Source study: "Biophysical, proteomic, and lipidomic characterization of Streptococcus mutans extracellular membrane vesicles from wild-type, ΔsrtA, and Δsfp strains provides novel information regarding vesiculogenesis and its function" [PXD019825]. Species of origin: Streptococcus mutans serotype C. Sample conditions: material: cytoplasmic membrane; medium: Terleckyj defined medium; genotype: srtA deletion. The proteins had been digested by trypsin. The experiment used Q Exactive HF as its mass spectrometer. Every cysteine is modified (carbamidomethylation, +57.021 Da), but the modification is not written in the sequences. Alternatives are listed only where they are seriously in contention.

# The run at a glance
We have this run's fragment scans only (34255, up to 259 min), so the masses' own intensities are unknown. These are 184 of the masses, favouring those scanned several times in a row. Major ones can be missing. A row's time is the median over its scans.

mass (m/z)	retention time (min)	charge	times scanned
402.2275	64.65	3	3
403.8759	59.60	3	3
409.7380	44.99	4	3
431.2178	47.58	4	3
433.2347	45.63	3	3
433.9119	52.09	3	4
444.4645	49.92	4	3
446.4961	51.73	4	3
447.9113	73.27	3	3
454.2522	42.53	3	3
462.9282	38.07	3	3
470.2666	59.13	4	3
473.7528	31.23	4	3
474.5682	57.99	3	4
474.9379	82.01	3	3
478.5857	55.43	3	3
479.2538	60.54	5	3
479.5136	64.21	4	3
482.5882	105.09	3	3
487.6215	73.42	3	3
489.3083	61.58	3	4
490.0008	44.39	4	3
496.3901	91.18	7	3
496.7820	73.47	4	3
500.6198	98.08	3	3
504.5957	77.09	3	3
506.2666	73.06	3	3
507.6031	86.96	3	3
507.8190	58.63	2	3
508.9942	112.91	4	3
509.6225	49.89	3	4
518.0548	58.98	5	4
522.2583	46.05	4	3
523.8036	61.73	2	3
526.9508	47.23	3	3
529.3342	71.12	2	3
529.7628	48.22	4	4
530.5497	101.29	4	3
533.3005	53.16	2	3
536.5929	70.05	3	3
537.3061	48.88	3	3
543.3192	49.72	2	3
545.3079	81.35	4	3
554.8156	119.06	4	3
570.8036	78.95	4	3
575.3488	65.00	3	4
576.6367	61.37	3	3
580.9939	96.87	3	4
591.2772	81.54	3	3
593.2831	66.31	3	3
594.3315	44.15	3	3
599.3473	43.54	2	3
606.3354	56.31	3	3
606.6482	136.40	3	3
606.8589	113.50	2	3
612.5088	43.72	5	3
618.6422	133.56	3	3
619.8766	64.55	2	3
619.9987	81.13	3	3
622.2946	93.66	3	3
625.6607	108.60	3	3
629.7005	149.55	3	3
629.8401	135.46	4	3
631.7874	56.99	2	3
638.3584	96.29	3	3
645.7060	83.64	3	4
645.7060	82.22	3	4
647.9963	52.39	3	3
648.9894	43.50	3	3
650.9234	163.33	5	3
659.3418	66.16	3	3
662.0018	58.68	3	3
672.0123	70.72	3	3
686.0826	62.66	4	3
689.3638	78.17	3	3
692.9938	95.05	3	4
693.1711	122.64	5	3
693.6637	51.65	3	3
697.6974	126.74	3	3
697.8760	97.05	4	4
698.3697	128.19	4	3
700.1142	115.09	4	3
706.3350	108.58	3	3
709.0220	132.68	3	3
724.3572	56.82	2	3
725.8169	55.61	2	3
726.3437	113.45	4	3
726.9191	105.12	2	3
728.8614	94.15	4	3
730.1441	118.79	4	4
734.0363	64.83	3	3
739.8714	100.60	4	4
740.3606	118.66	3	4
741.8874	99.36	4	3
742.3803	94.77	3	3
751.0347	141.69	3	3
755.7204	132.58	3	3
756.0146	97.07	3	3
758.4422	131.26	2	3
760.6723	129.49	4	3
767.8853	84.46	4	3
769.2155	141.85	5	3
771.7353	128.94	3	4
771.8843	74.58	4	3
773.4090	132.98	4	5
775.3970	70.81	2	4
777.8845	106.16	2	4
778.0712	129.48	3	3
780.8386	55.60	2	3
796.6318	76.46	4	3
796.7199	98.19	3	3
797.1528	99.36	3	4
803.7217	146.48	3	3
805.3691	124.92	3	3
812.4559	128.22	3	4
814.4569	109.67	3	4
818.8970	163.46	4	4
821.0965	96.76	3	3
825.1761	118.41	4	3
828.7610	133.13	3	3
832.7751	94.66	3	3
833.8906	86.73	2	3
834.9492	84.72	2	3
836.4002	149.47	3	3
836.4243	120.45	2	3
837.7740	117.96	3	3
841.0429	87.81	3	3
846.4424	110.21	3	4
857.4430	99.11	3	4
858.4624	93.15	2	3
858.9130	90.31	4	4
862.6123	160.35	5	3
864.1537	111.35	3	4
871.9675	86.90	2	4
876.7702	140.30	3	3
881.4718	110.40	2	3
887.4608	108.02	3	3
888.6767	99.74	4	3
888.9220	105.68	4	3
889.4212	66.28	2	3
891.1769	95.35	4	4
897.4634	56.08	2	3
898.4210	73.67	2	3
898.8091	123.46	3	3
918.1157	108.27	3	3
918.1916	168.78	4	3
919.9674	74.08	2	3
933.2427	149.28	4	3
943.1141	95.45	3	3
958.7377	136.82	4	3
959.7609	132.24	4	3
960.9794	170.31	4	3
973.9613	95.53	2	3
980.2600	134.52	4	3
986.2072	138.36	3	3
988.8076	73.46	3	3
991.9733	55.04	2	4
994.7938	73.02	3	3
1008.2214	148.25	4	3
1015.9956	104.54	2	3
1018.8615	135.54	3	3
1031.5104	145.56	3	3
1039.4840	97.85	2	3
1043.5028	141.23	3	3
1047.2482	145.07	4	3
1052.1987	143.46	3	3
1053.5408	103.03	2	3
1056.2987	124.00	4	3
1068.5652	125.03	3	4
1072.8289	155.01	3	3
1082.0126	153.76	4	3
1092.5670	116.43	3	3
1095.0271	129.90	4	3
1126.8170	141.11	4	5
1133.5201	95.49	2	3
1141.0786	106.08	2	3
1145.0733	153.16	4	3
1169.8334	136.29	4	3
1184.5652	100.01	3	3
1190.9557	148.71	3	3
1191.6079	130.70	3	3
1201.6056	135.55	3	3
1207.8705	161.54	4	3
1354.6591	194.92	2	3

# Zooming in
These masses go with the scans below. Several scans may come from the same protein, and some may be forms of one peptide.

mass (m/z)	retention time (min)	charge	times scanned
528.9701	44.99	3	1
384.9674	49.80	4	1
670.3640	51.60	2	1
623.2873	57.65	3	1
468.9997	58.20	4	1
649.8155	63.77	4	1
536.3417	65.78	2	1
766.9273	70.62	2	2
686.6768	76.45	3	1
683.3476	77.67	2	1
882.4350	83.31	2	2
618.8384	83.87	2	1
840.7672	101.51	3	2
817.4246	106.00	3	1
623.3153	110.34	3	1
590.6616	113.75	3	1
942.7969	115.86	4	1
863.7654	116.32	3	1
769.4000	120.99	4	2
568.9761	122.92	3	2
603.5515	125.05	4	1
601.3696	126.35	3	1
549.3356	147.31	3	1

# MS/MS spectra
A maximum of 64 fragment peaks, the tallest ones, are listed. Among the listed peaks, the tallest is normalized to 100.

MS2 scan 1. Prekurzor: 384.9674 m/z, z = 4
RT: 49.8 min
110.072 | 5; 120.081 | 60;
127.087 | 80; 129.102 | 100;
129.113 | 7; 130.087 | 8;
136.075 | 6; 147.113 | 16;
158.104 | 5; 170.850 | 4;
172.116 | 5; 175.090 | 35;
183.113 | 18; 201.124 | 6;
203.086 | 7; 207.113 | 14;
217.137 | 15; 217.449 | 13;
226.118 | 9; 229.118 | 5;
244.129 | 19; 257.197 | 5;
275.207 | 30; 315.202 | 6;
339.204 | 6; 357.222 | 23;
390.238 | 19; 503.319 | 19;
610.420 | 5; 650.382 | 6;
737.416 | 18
Annotation: y1 +K = 147.113; y2 +K = 275.207; y3 +D = 390.238; y4 +I = 503.319; y5 +F = 650.382; y6 +S = 737.416; b2 +AM = 203.086; y1-H2O = 129.102; y1-NH3 = 130.087; y2-H2O = 257.197; a2 = 175.090; immonium F = 120.081
Best hit: AMIKEVQSFIDKK
Estimated confidence: near certain

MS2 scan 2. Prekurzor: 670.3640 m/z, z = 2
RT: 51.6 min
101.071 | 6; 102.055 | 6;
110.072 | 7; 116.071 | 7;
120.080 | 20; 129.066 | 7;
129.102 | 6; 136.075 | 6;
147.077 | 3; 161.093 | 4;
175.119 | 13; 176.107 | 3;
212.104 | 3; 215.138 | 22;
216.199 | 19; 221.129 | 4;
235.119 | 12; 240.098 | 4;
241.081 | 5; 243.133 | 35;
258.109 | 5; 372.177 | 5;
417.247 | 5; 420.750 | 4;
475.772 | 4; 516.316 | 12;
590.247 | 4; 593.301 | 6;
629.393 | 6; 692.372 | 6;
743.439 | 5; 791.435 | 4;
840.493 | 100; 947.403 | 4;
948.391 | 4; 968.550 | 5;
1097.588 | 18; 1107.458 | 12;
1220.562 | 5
Annotation: y1 +R = 175.119; y3 +LE = 417.247; y4 +V = 516.316; y5 +I = 629.393; y6 +N = 743.439; y7 +P = 840.493; y7 2+ = 420.750; y8 +Q = 968.550; y9 +E = 1097.588; b2 +LE = 243.133; b3 +E = 372.177; y8-H2O 2+ = 475.772; a2 = 215.138; internal PN = 212.104; internal EQ-H2O = 240.098; internal EQ = 258.109; immonium Q = 101.071; immonium E = 102.055
Best hit: LEEQPNIVLER
Estimated confidence: near certain
Probable co-eluting peptide: HGIEGVVVIGGDGSYHGAMR [z=3] - b6 = 593.301; b7 = 692.372; b8 = 791.435; y11 = 1107.458

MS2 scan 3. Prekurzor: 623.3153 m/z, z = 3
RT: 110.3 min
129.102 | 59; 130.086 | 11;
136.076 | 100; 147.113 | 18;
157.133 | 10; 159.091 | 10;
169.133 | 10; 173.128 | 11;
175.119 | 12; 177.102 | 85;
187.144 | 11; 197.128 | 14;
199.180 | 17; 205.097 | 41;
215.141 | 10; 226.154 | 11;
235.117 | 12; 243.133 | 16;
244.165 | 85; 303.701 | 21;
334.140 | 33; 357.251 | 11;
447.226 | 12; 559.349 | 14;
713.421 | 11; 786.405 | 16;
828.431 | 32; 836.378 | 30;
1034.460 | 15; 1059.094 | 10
Annotation: y1 +K = 147.113; y2 +P = 244.165; y3 +L = 357.251; y6 +ENL = 713.421; b2 +GF = 205.097; b3 +E = 334.140; b4 +L = 447.226; y1-H2O = 129.102; y1-NH3 = 130.086; y2-H2O = 226.154; a2 = 177.102; internal IT-CO = 187.144; internal IT-H2O = 197.128; internal IT = 215.141; internal EL = 243.133; immonium Y = 136.076
Best hit: GFELITDYTDENLLPK
Estimated confidence: near certain

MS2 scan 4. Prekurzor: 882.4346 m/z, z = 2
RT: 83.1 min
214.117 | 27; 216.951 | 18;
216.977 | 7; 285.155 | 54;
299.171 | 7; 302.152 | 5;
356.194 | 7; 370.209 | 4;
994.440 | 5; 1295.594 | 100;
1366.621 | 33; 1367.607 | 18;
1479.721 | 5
Annotation: y8 = 994.440; y11 +PGF = 1295.594; y12 +A = 1366.621; y13 +I = 1479.721; b2 +VN = 214.117; b3 +A = 285.155; internal NAI = 299.171; internal NAIA = 370.209
Best hit: VNAIAPGFIESDMTE[+14.0157]R
Estimated confidence: long shot
Close rivals: VNAIAPGFIE[+14.0157]SDMTER [long shot]; VNAIAPGFIESD[+14.0157]MTER [long shot]

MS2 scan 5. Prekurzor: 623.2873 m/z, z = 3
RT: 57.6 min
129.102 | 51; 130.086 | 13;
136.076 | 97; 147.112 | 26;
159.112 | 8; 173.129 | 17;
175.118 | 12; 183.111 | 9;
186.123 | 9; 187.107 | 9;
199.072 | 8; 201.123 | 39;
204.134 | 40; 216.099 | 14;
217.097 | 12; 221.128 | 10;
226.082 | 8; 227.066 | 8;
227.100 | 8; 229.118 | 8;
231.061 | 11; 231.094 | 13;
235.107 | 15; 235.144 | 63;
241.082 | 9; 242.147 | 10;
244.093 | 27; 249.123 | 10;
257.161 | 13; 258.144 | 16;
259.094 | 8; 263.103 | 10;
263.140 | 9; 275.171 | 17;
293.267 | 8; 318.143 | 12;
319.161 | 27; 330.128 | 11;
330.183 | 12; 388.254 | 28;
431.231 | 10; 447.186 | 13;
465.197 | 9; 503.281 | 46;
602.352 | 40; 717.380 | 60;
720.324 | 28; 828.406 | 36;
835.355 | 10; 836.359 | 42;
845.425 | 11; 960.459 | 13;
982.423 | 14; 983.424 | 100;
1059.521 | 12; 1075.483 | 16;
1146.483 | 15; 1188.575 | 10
Annotation: y1 +K = 147.112; y2 +Q = 275.171; y3 +L = 388.254; y4 +D = 503.281; y5 +V = 602.352; y6 +D = 717.380; y7 +Q = 845.425; y8 +D = 960.459; y9 +D = 1075.483; b2 +IS = 201.123; y1-H2O = 129.102; y1-NH3 = 130.086; y2-H2O = 257.161; y2-NH3 = 258.144; y7-NH3 = 828.406; b2-H2O = 183.111; b3-H2O = 330.183; b4-H2O = 431.231; a2 = 173.129; internal DVD = 330.128; internal SFTE = 465.197
Best hit: ISFTESQDDQDVDLQK
Estimated confidence: near certain

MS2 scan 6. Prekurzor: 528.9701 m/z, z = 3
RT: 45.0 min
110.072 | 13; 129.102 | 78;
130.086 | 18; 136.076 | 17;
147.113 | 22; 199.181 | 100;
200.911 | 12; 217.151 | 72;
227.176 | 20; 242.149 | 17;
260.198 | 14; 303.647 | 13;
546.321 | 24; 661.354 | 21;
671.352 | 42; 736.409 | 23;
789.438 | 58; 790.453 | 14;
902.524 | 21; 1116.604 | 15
Annotation: y1 +K = 147.113; y2 +I = 260.198; y5 +TNA = 546.321; y6 +D = 661.354; y7 +K = 789.438; y8 +I = 902.524; y13 2+ = 736.409; b2 +IL = 227.176; y1-H2O = 129.102; y1-NH3 = 130.086; y12-NH3 2+ = 671.352; a2 = 199.181; internal LQ = 242.149
Best hit: ILQNDVIKDTNAIK
Estimated confidence: near certain

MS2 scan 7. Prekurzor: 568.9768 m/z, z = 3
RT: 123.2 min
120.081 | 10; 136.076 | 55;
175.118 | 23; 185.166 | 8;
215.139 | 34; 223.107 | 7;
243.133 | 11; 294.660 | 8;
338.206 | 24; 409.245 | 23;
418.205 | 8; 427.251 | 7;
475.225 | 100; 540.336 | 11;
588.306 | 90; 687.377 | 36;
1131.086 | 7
Annotation: y1 +R = 175.118; y3 +QD = 418.205; y4 +G = 475.225; y5 +I = 588.306; y5 2+ = 294.660; y6 +V = 687.377; b2 +EL = 243.133; b4 +LA = 427.251; b5 +I = 540.336; b3-H2O = 338.206; b4-H2O = 409.245; a2 = 215.139; immonium Y = 136.076
Best hit: ELLAILDSYVIGQDR
Estimated confidence: near certain

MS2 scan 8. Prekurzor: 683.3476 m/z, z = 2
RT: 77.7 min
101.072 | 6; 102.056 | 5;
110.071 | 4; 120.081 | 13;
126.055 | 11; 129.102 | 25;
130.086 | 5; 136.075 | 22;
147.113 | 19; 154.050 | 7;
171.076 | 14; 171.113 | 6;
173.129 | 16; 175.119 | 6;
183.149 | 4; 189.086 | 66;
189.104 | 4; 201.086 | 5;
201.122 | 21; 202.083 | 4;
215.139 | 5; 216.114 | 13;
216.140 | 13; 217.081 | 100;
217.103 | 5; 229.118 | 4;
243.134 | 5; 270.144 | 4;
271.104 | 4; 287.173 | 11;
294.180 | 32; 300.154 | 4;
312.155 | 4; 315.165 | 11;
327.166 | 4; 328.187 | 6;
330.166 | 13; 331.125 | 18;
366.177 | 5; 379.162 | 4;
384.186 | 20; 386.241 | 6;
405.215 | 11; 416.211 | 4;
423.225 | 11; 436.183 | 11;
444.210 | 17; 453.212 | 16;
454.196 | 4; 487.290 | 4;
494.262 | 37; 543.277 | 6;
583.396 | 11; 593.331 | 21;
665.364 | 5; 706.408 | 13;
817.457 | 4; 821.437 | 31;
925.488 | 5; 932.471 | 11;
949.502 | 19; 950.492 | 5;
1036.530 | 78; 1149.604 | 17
Annotation: y1 +K = 147.113; y2 +F = 294.180; y3 +E = 423.225; y4 +A = 494.262; y5 +V = 593.331; y6 +L = 706.408; y7 +D = 821.437; y8 +Q = 949.502; y9 +S = 1036.530; y10 +I = 1149.604; b2 +SE = 217.081; b3 +I = 330.166; y1-H2O = 129.102; y1-NH3 = 130.086; y3-H2O = 405.215; y8-NH3 = 932.471; b3-H2O = 312.155; a2 = 189.086; internal VA = 171.113; internal IS-CO = 173.129; internal AE = 201.086; internal IS = 201.122; internal EI-CO = 215.139; internal DL = 229.118; internal EI = 243.134; internal VAE = 300.154; internal DLV = 328.187; internal SQD = 331.125; internal ISQD = 444.210; immonium Q = 101.072; immonium E = 102.056; immonium F = 120.081
Best hit: SEISQDLVAEFK
Estimated confidence: near certain

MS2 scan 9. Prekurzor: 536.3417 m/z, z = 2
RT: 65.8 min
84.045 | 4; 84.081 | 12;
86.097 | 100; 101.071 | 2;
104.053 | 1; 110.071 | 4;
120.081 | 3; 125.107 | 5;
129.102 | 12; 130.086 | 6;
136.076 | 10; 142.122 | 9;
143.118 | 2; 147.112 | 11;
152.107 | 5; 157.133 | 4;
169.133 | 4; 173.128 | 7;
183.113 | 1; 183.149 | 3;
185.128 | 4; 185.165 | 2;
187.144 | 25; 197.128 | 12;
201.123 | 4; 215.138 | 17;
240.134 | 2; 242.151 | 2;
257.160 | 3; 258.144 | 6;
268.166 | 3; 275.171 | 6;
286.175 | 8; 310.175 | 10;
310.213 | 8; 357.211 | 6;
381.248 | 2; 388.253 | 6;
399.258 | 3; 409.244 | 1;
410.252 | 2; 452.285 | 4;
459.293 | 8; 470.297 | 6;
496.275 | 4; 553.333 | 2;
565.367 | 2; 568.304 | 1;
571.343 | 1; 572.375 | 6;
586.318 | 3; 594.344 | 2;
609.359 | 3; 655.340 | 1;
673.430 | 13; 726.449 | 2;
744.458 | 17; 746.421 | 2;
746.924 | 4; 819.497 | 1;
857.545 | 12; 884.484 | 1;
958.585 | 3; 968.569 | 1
Annotation: y1 +K = 147.112; y2 +Q = 275.171; y3 +I = 388.253; y4 +A = 459.293; y5 +L = 572.375; y6 +T = 673.430; y7 +A = 744.458; y8 +L = 857.545; y9 +T = 958.585; b2 +LT = 215.138; b4 +LA = 399.258; y1-H2O = 129.102; y1-NH3 = 130.086; y2-H2O = 257.160; y2-NH3 = 258.144; y7-H2O = 726.449; b2-H2O = 197.128; b3-H2O = 310.213; b4-H2O = 381.248; a2 = 187.144; internal LA-CO = 157.133; internal LA = 185.128; internal IQ = 242.151; internal TLA-H2O = 268.166; internal TLA = 286.175; internal ATLA = 357.211; immonium Q-NH3 = 84.045; immonium K-NH3 = 84.081; immonium L/I = 86.097; immonium Q = 101.071
Best hit: LTLATLAIQK
Estimated confidence: near certain

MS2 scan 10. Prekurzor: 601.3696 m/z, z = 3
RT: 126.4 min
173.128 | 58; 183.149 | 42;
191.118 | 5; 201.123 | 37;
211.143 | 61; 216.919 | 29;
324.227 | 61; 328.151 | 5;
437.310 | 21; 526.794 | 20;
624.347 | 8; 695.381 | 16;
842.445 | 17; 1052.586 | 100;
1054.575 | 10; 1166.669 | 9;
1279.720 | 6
Annotation: y5 = 624.347; y6 +A = 695.381; y7 +F = 842.445; y9 +PL = 1052.586; y9 2+ = 526.794; b2 +SI = 201.123; a2 = 173.128; internal IP-CO = 183.149; internal IP = 211.143; internal IIP = 324.227; internal IIPI = 437.310
Best hit: SIIPILIPLFASSFKR
Estimated confidence: very likely

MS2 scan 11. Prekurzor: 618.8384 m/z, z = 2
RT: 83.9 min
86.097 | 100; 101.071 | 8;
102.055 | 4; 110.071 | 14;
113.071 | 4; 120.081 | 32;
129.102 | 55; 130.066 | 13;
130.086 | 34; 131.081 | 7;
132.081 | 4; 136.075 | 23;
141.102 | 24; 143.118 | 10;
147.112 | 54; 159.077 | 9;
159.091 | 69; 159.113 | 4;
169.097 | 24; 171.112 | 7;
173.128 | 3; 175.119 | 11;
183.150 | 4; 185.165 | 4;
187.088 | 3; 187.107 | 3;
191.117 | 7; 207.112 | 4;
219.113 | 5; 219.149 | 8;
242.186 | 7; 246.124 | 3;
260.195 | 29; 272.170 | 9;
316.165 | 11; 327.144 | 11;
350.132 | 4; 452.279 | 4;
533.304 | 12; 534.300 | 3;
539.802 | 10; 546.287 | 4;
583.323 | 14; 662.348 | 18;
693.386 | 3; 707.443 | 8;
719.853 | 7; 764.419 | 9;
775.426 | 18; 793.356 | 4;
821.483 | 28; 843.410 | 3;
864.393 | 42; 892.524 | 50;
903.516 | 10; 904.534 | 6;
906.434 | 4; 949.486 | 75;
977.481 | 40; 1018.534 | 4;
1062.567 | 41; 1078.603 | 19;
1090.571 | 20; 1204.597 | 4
Annotation: none
Best hit: not identified

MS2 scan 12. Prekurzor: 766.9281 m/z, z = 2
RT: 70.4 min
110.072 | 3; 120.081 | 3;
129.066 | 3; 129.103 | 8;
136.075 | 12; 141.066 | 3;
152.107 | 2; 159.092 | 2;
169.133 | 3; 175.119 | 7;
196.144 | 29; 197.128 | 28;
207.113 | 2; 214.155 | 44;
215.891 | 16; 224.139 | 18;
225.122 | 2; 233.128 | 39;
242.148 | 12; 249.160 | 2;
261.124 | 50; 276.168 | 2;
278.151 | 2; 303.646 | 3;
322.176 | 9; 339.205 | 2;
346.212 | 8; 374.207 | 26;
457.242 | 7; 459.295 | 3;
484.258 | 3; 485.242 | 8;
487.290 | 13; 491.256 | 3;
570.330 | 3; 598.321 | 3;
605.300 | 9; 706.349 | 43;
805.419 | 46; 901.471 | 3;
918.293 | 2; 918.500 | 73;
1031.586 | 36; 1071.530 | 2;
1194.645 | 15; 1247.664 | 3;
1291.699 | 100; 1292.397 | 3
Annotation: y1 +R = 175.119; y2 +T = 276.168; y4 +NT = 491.256; y5 +N = 605.300; y6 +T = 706.349; y7 +V = 805.419; y8 +L = 918.500; y9 +I = 1031.586; y10 +Y = 1194.645; y11 +P = 1291.699; b2 +QL = 242.148; b3 +P = 339.205; y8-NH3 = 901.471; b2-H2O = 224.139; b2-NH3 = 225.122; b3-NH3 = 322.176; b4-H2O = 484.258; b4-NH3 = 485.242; b5-NH3 = 598.321; a2 = 214.155; internal PY-CO = 233.128; internal PY = 261.124; internal LPY = 374.207; internal LPYI = 487.290; immonium Y = 136.075
Best hit: QLPYILVTNNTTR
Estimated confidence: near certain

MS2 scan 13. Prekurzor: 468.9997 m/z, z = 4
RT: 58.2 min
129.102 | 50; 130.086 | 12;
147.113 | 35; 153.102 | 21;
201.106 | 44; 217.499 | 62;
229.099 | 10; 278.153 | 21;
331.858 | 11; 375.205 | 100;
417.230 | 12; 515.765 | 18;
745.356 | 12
Annotation: y1 +K = 147.113; y2 +M = 278.153; y3 +P = 375.205; b9 2+ = 515.765; y1-H2O = 129.102; y1-NH3 = 130.086; internal PM-CO = 201.106; internal PM = 229.099
Best hit: IPDKMKDAMLNQIPMK
Estimated confidence: very likely

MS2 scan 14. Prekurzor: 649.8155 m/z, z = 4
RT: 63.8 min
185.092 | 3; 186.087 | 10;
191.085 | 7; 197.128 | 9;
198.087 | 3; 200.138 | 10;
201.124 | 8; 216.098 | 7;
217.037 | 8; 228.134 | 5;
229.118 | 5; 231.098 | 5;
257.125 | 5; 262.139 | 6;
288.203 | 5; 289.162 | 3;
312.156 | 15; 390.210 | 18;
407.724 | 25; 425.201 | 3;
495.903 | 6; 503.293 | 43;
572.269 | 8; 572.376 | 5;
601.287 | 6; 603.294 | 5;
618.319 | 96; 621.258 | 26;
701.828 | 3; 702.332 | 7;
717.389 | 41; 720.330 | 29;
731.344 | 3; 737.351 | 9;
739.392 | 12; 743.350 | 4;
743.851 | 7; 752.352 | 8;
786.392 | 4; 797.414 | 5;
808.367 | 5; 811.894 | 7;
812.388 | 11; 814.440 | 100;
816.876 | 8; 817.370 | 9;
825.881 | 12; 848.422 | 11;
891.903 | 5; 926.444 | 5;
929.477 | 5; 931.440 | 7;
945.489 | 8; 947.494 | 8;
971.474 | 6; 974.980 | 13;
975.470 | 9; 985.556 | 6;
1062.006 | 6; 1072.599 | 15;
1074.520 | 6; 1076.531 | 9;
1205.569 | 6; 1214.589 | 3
Annotation: none
Best hit: none found

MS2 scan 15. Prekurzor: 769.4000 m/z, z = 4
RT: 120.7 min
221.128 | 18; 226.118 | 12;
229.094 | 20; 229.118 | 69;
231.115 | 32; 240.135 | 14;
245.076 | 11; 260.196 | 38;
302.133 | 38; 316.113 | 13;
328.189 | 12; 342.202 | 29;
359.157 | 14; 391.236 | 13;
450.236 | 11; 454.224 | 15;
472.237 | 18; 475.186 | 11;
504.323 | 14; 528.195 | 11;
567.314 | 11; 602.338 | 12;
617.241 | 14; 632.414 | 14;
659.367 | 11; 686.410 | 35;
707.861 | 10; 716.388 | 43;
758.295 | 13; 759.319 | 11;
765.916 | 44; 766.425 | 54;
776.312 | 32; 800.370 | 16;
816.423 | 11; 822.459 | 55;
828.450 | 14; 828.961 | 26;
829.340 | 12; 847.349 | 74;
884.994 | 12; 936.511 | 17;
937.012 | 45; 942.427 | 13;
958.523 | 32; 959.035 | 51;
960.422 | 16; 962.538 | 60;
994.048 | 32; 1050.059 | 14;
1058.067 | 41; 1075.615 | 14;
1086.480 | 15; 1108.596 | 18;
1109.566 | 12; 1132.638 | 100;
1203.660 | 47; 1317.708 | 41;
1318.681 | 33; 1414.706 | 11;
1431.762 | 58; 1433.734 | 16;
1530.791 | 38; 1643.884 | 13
Annotation: y2 +LK = 260.196; y3 +M = 391.236; y4 +L = 504.323; y5 +K = 632.414; y8 +TND = 962.538; y9 +I = 1075.615; y10 +G = 1132.638; y11 +A = 1203.660; y11 2+ = 602.338; y12 +N = 1317.708; y12 2+ = 659.367; y13 +N = 1431.762; y13 2+ = 716.388; y14 2+ +V = 765.916; y15 +L = 1643.884; y15 2+ = 822.459; y17 2+ +DI = 936.511; y20 2+ +GSV = 1058.067; b2 +MV = 231.115; b4 +DE = 475.186; b7 +ATE = 776.312; b8 +A = 847.349; b9 +L = 960.422; y13-NH3 2+ = 707.861; b7-H2O = 758.295; b8-H2O = 829.340; b9-H2O = 942.427; b11-H2O = 1086.480; internal NN = 229.094; internal DI = 229.118; internal DE = 245.076; internal EAT = 302.133; internal DEA = 316.113; internal DIL = 342.202; internal GSVD = 359.157
Best hit: MVDEATEALGSVDILVNNAGITNDKLMLK
Estimated confidence: near certain

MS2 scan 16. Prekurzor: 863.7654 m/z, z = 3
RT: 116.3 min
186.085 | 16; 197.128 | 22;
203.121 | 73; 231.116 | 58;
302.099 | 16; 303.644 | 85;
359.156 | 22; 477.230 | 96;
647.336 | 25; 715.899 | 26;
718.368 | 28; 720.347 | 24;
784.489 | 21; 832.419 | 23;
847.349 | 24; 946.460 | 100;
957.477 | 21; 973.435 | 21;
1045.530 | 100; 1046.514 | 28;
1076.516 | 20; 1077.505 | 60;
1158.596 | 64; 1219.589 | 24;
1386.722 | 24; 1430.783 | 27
Compared with scan 15, the neutral mass is about 485.30 Da lighter. The peaks in common include scan 15's b2 and b8. Moved by the same mass: that scan's y8 to 477.230 (y4 here), y10 to 647.336 (y6 here), y11 to 718.368 (y7 here), y12 to 832.419 (y8 here), y13 to 946.460 (y9 here).
Annotation: y4 = 477.230; y6 +GI = 647.336; y7 +A = 718.368; y8 +N = 832.419; y9 +N = 946.460; y10 +V = 1045.530; y13 +DIL = 1386.722; b2 +MV = 231.116; b8 = 847.349; y3-NH3 = 359.156; a2 = 203.121; internal NA = 186.085
Best hit: MVDEATEALGSVDILVNNAGITNDK
Estimated confidence: very likely

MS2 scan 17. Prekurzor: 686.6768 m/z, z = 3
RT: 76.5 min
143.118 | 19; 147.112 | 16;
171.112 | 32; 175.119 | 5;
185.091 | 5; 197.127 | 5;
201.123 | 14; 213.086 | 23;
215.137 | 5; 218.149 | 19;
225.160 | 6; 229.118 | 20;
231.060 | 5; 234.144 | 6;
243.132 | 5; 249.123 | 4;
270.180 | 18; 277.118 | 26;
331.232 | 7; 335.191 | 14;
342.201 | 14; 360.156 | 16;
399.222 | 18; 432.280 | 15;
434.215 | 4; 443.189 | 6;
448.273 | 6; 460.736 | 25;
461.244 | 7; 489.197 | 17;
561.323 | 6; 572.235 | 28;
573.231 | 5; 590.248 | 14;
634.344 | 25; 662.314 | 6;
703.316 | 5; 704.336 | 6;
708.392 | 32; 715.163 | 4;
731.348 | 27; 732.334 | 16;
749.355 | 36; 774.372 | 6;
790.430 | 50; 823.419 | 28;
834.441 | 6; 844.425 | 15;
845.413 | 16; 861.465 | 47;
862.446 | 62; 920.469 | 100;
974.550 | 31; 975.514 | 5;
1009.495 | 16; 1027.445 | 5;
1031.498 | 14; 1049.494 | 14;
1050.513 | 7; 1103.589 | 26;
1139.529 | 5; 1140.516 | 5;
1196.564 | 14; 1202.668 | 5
Annotation: y1 +K = 147.112; y2 +A = 218.149; y3 +I = 331.232; y4 +T = 432.280; y5 +E = 561.323; y6 +F = 708.392; y7 +D = 823.419; y8 +P = 920.469; y8 2+ = 460.736; y9 +E = 1049.494; y10 +F = 1196.564; b6 = 662.314; b7 +S = 749.355; b8 +L = 862.446; b9 +F = 1009.495; y2-NH3 = 201.123; y9-H2O = 1031.498; b7-H2O = 731.348; b7-NH3 = 732.334; b8-H2O = 844.425; b8-NH3 = 845.413; a8 = 834.441; internal PD-CO = 185.091; internal TI-H2O = 197.127; internal PD = 213.086; internal TI = 215.137; internal FE-CO = 249.123; internal FE = 277.118; internal PDF = 360.156; internal FEPD = 489.197
Best hit: KYQNAGSLFEPDFETIAK
Estimated confidence: near certain
Probable co-eluting peptide: AVVELAGVADITSK [z=2] - b2 = 171.112; y2 = 234.144; b3 = 270.180; y3 = 335.191; b4 = 399.222; y4 = 448.273; y8 = 790.430; y9 = 861.465; y10 = 974.550; y11 = 1103.589

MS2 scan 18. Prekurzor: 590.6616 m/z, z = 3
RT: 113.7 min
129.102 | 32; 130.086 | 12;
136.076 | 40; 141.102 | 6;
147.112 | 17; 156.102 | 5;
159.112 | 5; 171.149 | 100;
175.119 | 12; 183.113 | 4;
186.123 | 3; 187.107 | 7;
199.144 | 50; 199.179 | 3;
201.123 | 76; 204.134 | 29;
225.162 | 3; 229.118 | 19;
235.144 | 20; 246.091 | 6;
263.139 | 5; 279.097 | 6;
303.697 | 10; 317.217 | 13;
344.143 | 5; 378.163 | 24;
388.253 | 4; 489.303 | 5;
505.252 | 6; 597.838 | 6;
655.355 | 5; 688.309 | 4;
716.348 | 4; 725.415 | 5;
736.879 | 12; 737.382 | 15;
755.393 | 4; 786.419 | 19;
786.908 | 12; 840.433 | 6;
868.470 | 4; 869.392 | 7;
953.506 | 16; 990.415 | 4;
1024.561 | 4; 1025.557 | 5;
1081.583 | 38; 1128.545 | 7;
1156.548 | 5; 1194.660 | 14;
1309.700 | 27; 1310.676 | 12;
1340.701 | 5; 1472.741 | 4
Annotation: y1 +K = 147.112; y2 +G = 204.134; y3 +L = 317.217; y3 2+ = 159.112; y4 +A = 388.253; y5 +T = 489.303; y8 +D[+21.9819]TI = 840.433; y10 +AL = 1024.561; y11 +G = 1081.583; y12 +L = 1194.660; y12 2+ = 597.838; y13 +D = 1309.700; y13 2+ = 655.355; y14 +Y = 1472.741; y14 2+ = 736.879; y15 2+ +V = 786.419; b2 +VV = 199.144; y1-H2O = 129.102; y1-NH3 = 130.086; y2-H2O = 186.123; y2-NH3 = 187.107; a2 = 171.149; internal DL-CO = 201.123; internal DL = 229.118; internal VY-CO = 235.144; internal VY = 263.139; internal YD = 279.097; internal VYD = 378.163; immonium Y = 136.076; y14 2+ isotope = 737.382; y10 isotope = 1025.557
Best hit: VVVYDLGALDTITALGK + a sodium ion in place of a proton (+21.982 Da) (site open)
Estimated confidence: very likely

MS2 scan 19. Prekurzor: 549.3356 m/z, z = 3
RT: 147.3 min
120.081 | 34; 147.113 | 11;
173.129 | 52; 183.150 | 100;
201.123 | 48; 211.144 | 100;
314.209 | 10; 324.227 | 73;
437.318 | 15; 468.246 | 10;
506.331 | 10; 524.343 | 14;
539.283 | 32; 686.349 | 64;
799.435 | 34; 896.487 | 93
Compared with scan 10, the neutral mass is about 156.10 Da lighter. Shared peaks include that scan's b2. Shifted by that mass: scan 10's y5 to 468.246 (y4 here), y6 to 539.283 (y5 here), y7 to 686.349 (y6 here), y9 to 896.487 (y8 here).
Annotation: y1 +K = 147.113; y4 +SSF = 468.246; y5 +A = 539.283; y6 +F = 686.349; y7 +L = 799.435; y8 +P = 896.487; b2 +SI = 201.123; b3 +I = 314.209; b5 +PI = 524.343; b5-H2O = 506.331; a2 = 173.129; internal IP-CO = 183.150; internal IP = 211.144; internal IIP = 324.227; immonium F = 120.081
Best hit: SIIPILIPLFASSFK
Estimated confidence: near certain

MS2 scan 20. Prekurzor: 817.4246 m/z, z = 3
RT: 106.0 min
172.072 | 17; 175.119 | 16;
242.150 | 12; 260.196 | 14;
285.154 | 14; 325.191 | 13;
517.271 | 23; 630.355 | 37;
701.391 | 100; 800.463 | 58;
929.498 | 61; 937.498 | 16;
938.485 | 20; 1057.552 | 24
Annotation: y1 +R = 175.119; y4 +ENV = 517.271; y5 +I = 630.355; y6 +A = 701.391; y7 +V = 800.463; y8 +E = 929.498; y9 +Q = 1057.552; b2 +NG = 172.072; b3 +L = 285.154
Best hit: NGLSLNQFLYNQQEVAIENVR via the M+1 peak
Estimated confidence: very likely

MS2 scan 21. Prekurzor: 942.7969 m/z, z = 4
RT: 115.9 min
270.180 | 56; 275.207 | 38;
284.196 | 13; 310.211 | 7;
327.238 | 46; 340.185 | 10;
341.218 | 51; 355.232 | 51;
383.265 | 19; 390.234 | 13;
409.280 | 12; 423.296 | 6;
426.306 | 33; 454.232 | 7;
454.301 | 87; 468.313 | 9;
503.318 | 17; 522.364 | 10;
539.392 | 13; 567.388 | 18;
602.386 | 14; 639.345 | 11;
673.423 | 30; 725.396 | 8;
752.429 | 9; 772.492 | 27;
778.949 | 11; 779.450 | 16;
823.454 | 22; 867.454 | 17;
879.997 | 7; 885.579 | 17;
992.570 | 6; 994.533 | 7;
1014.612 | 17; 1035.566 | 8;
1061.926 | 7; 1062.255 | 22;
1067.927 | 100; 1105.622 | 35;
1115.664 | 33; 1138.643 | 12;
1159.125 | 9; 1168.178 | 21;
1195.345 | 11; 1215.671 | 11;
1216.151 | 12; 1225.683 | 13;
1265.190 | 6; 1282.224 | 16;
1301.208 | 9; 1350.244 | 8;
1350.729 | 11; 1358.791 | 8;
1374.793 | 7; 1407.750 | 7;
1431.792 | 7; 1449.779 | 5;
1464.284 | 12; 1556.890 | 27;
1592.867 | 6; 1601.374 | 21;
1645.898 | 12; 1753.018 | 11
Annotation: none
Best hit: no reliable match

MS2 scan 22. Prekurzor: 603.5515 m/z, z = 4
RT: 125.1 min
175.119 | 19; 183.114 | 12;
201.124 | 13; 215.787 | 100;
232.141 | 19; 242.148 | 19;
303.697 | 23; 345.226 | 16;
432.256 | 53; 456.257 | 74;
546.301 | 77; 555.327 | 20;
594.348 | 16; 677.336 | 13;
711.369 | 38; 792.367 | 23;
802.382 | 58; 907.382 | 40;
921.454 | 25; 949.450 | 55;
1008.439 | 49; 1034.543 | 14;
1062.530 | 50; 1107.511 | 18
Annotation: none
Best hit: not identified

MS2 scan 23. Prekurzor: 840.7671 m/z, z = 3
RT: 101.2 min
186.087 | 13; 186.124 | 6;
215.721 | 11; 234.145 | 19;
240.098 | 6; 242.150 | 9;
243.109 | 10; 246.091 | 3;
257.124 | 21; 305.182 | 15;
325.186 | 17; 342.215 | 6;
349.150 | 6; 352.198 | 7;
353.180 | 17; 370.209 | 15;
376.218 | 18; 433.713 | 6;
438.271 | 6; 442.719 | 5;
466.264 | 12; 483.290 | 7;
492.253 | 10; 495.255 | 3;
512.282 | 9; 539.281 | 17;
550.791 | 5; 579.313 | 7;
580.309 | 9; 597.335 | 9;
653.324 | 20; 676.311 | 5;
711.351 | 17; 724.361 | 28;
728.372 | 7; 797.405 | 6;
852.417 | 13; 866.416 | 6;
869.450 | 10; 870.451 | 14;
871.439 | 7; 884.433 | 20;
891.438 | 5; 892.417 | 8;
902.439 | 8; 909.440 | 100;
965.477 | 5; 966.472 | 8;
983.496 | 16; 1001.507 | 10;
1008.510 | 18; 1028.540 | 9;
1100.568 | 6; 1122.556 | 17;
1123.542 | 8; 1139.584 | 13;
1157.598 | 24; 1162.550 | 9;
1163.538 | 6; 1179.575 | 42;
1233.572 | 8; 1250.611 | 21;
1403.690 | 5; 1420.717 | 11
Annotation: y2 +SK = 234.145; y3 +A = 305.182; y4 +A = 376.218; y5 +Y = 539.281; y6 +N = 653.324; y7 +A = 724.361; y8 +Q = 852.417; y9 +G = 909.440; y10 +V = 1008.510; y11 +N = 1122.556; y12 +G = 1179.575; y13 +A = 1250.611; y15 +GL = 1420.717; b2 +QG = 186.087; b3 +A = 257.124; b4 +I = 370.209; b5 +I = 483.290; b6 +N = 597.335; b7 +M = 728.372; b9 +SS = 902.439; b10 +V = 1001.507; b11 +V = 1100.568; b12 +G = 1157.598; y9-H2O = 891.438; y9-NH3 = 892.417; y12-NH3 = 1162.550; y15-NH3 = 1403.690; b3-NH3 = 240.098; b4-H2O = 352.198; b4-NH3 = 353.180; b5-NH3 = 466.264; b6-NH3 = 580.309; b7-NH3 = 711.351; b9-H2O = 884.433; b10-H2O = 983.496; b12-H2O = 1139.584; a4 = 342.215; internal GAI = 242.150; internal AGN = 243.109; internal NM = 246.091; internal ANY = 349.150
Best hit: QGAIINMSSVVGLAGNVGQANYAASK
Estimated confidence: near certain

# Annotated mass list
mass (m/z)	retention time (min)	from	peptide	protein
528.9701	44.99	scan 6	ILQNDVIKDTNAIK	Siderophore ABC transporter substrate-binding protein (A0AAX1K482)
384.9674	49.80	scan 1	AMIKEVQSFIDKK	Siderophore ABC transporter substrate-binding protein (A0AAX1K482)
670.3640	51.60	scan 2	LEEQPNIVLER	histidine kinase (Q8DUJ9)
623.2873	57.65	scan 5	ISFTESQDDQDVDLQK	clpX
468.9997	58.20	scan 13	IPDKMKDAMLNQIPMK	fabG
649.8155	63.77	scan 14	unknown	-
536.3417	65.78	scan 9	LTLATLAIQK	Phosphatases involved in N-acetyl-glucosamine catabolism (Q8DTD6)
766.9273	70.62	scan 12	QLPYILVTNNTTR	Phosphatases involved in N-acetyl-glucosamine catabolism (Q8DTD6)
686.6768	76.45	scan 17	KYQNAGSLFEPDFETIAK	Siderophore ABC transporter substrate-binding protein (A0AAX1K482)
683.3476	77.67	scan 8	SEISQDLVAEFK	fabG
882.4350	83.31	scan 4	VNAIAPGFIESDMTE[+14.0157]R (only a guess)	fabG, if the peptide is right
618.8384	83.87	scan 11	unknown	-
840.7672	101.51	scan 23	QGAIINMSSVVGLAGNVGQANYAASK	fabG
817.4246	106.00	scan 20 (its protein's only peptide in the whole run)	NGLSLNQFLYNQQEVAIENVR via the M+1 peak	YfhO family protein (A0AAX1K128) (rests on one peptide)
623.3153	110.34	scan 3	GFELITDYTDENLLPK	dutA
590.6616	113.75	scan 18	VVVYDLGALDTITALGK, carrying a sodium ion in place of a proton (+21.982 Da) at an undetermined site	Siderophore ABC transporter substrate-binding protein (A0AAX1K482)
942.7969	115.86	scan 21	unknown	-
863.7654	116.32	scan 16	MVDEATEALGSVDILVNNAGITNDK	fabG
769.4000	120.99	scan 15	MVDEATEALGSVDILVNNAGITNDKLMLK	fabG
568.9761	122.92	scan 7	ELLAILDSYVIGQDR	clpX
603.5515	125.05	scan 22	unknown	-
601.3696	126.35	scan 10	SIIPILIPLFASSFKR	ecfT
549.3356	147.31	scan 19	SIIPILIPLFASSFK	ecfT

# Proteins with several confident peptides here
- Scans 1, 6, 17 and 18: 4 peptides of Siderophore ABC transporter substrate-binding protein (IGS65_003235, A0AAX1K482). These scans cover residues 64-80, 109-126, 289-302 and 326-338 of its 338 residues.
- Scans 5 and 7: 2 peptides of ATP-dependent Clp protease ATP-binding subunit ClpX (clpX, Q8DUI0). These scans cover residues 66-80 and 96-111 of its 410 residues.
- Scans 8, 13, 15, 16 and 23: 5 peptides of 3-oxoacyl-[acyl-carrier-protein] reductase (fabG, A0AAX1K2C8). These scans cover residues 38-49, 71-99, 132-157 and 194-209 of its 244 residues. Scan 4 may belong here too.
- Scans 9 and 12: 2 peptides of Phosphatases involved in N-acetyl-glucosamine catabolism (SMU_1415c, Q8DTD6). These scans cover residues 35-47 and 129-138 of its 257 residues.
- Scans 10 and 19: 2 peptides of Energy-coupling factor transporter transmembrane protein EcfT (ecfT, A0AAX1K1B1). These scans cover residues 199-214 of its 264 residues.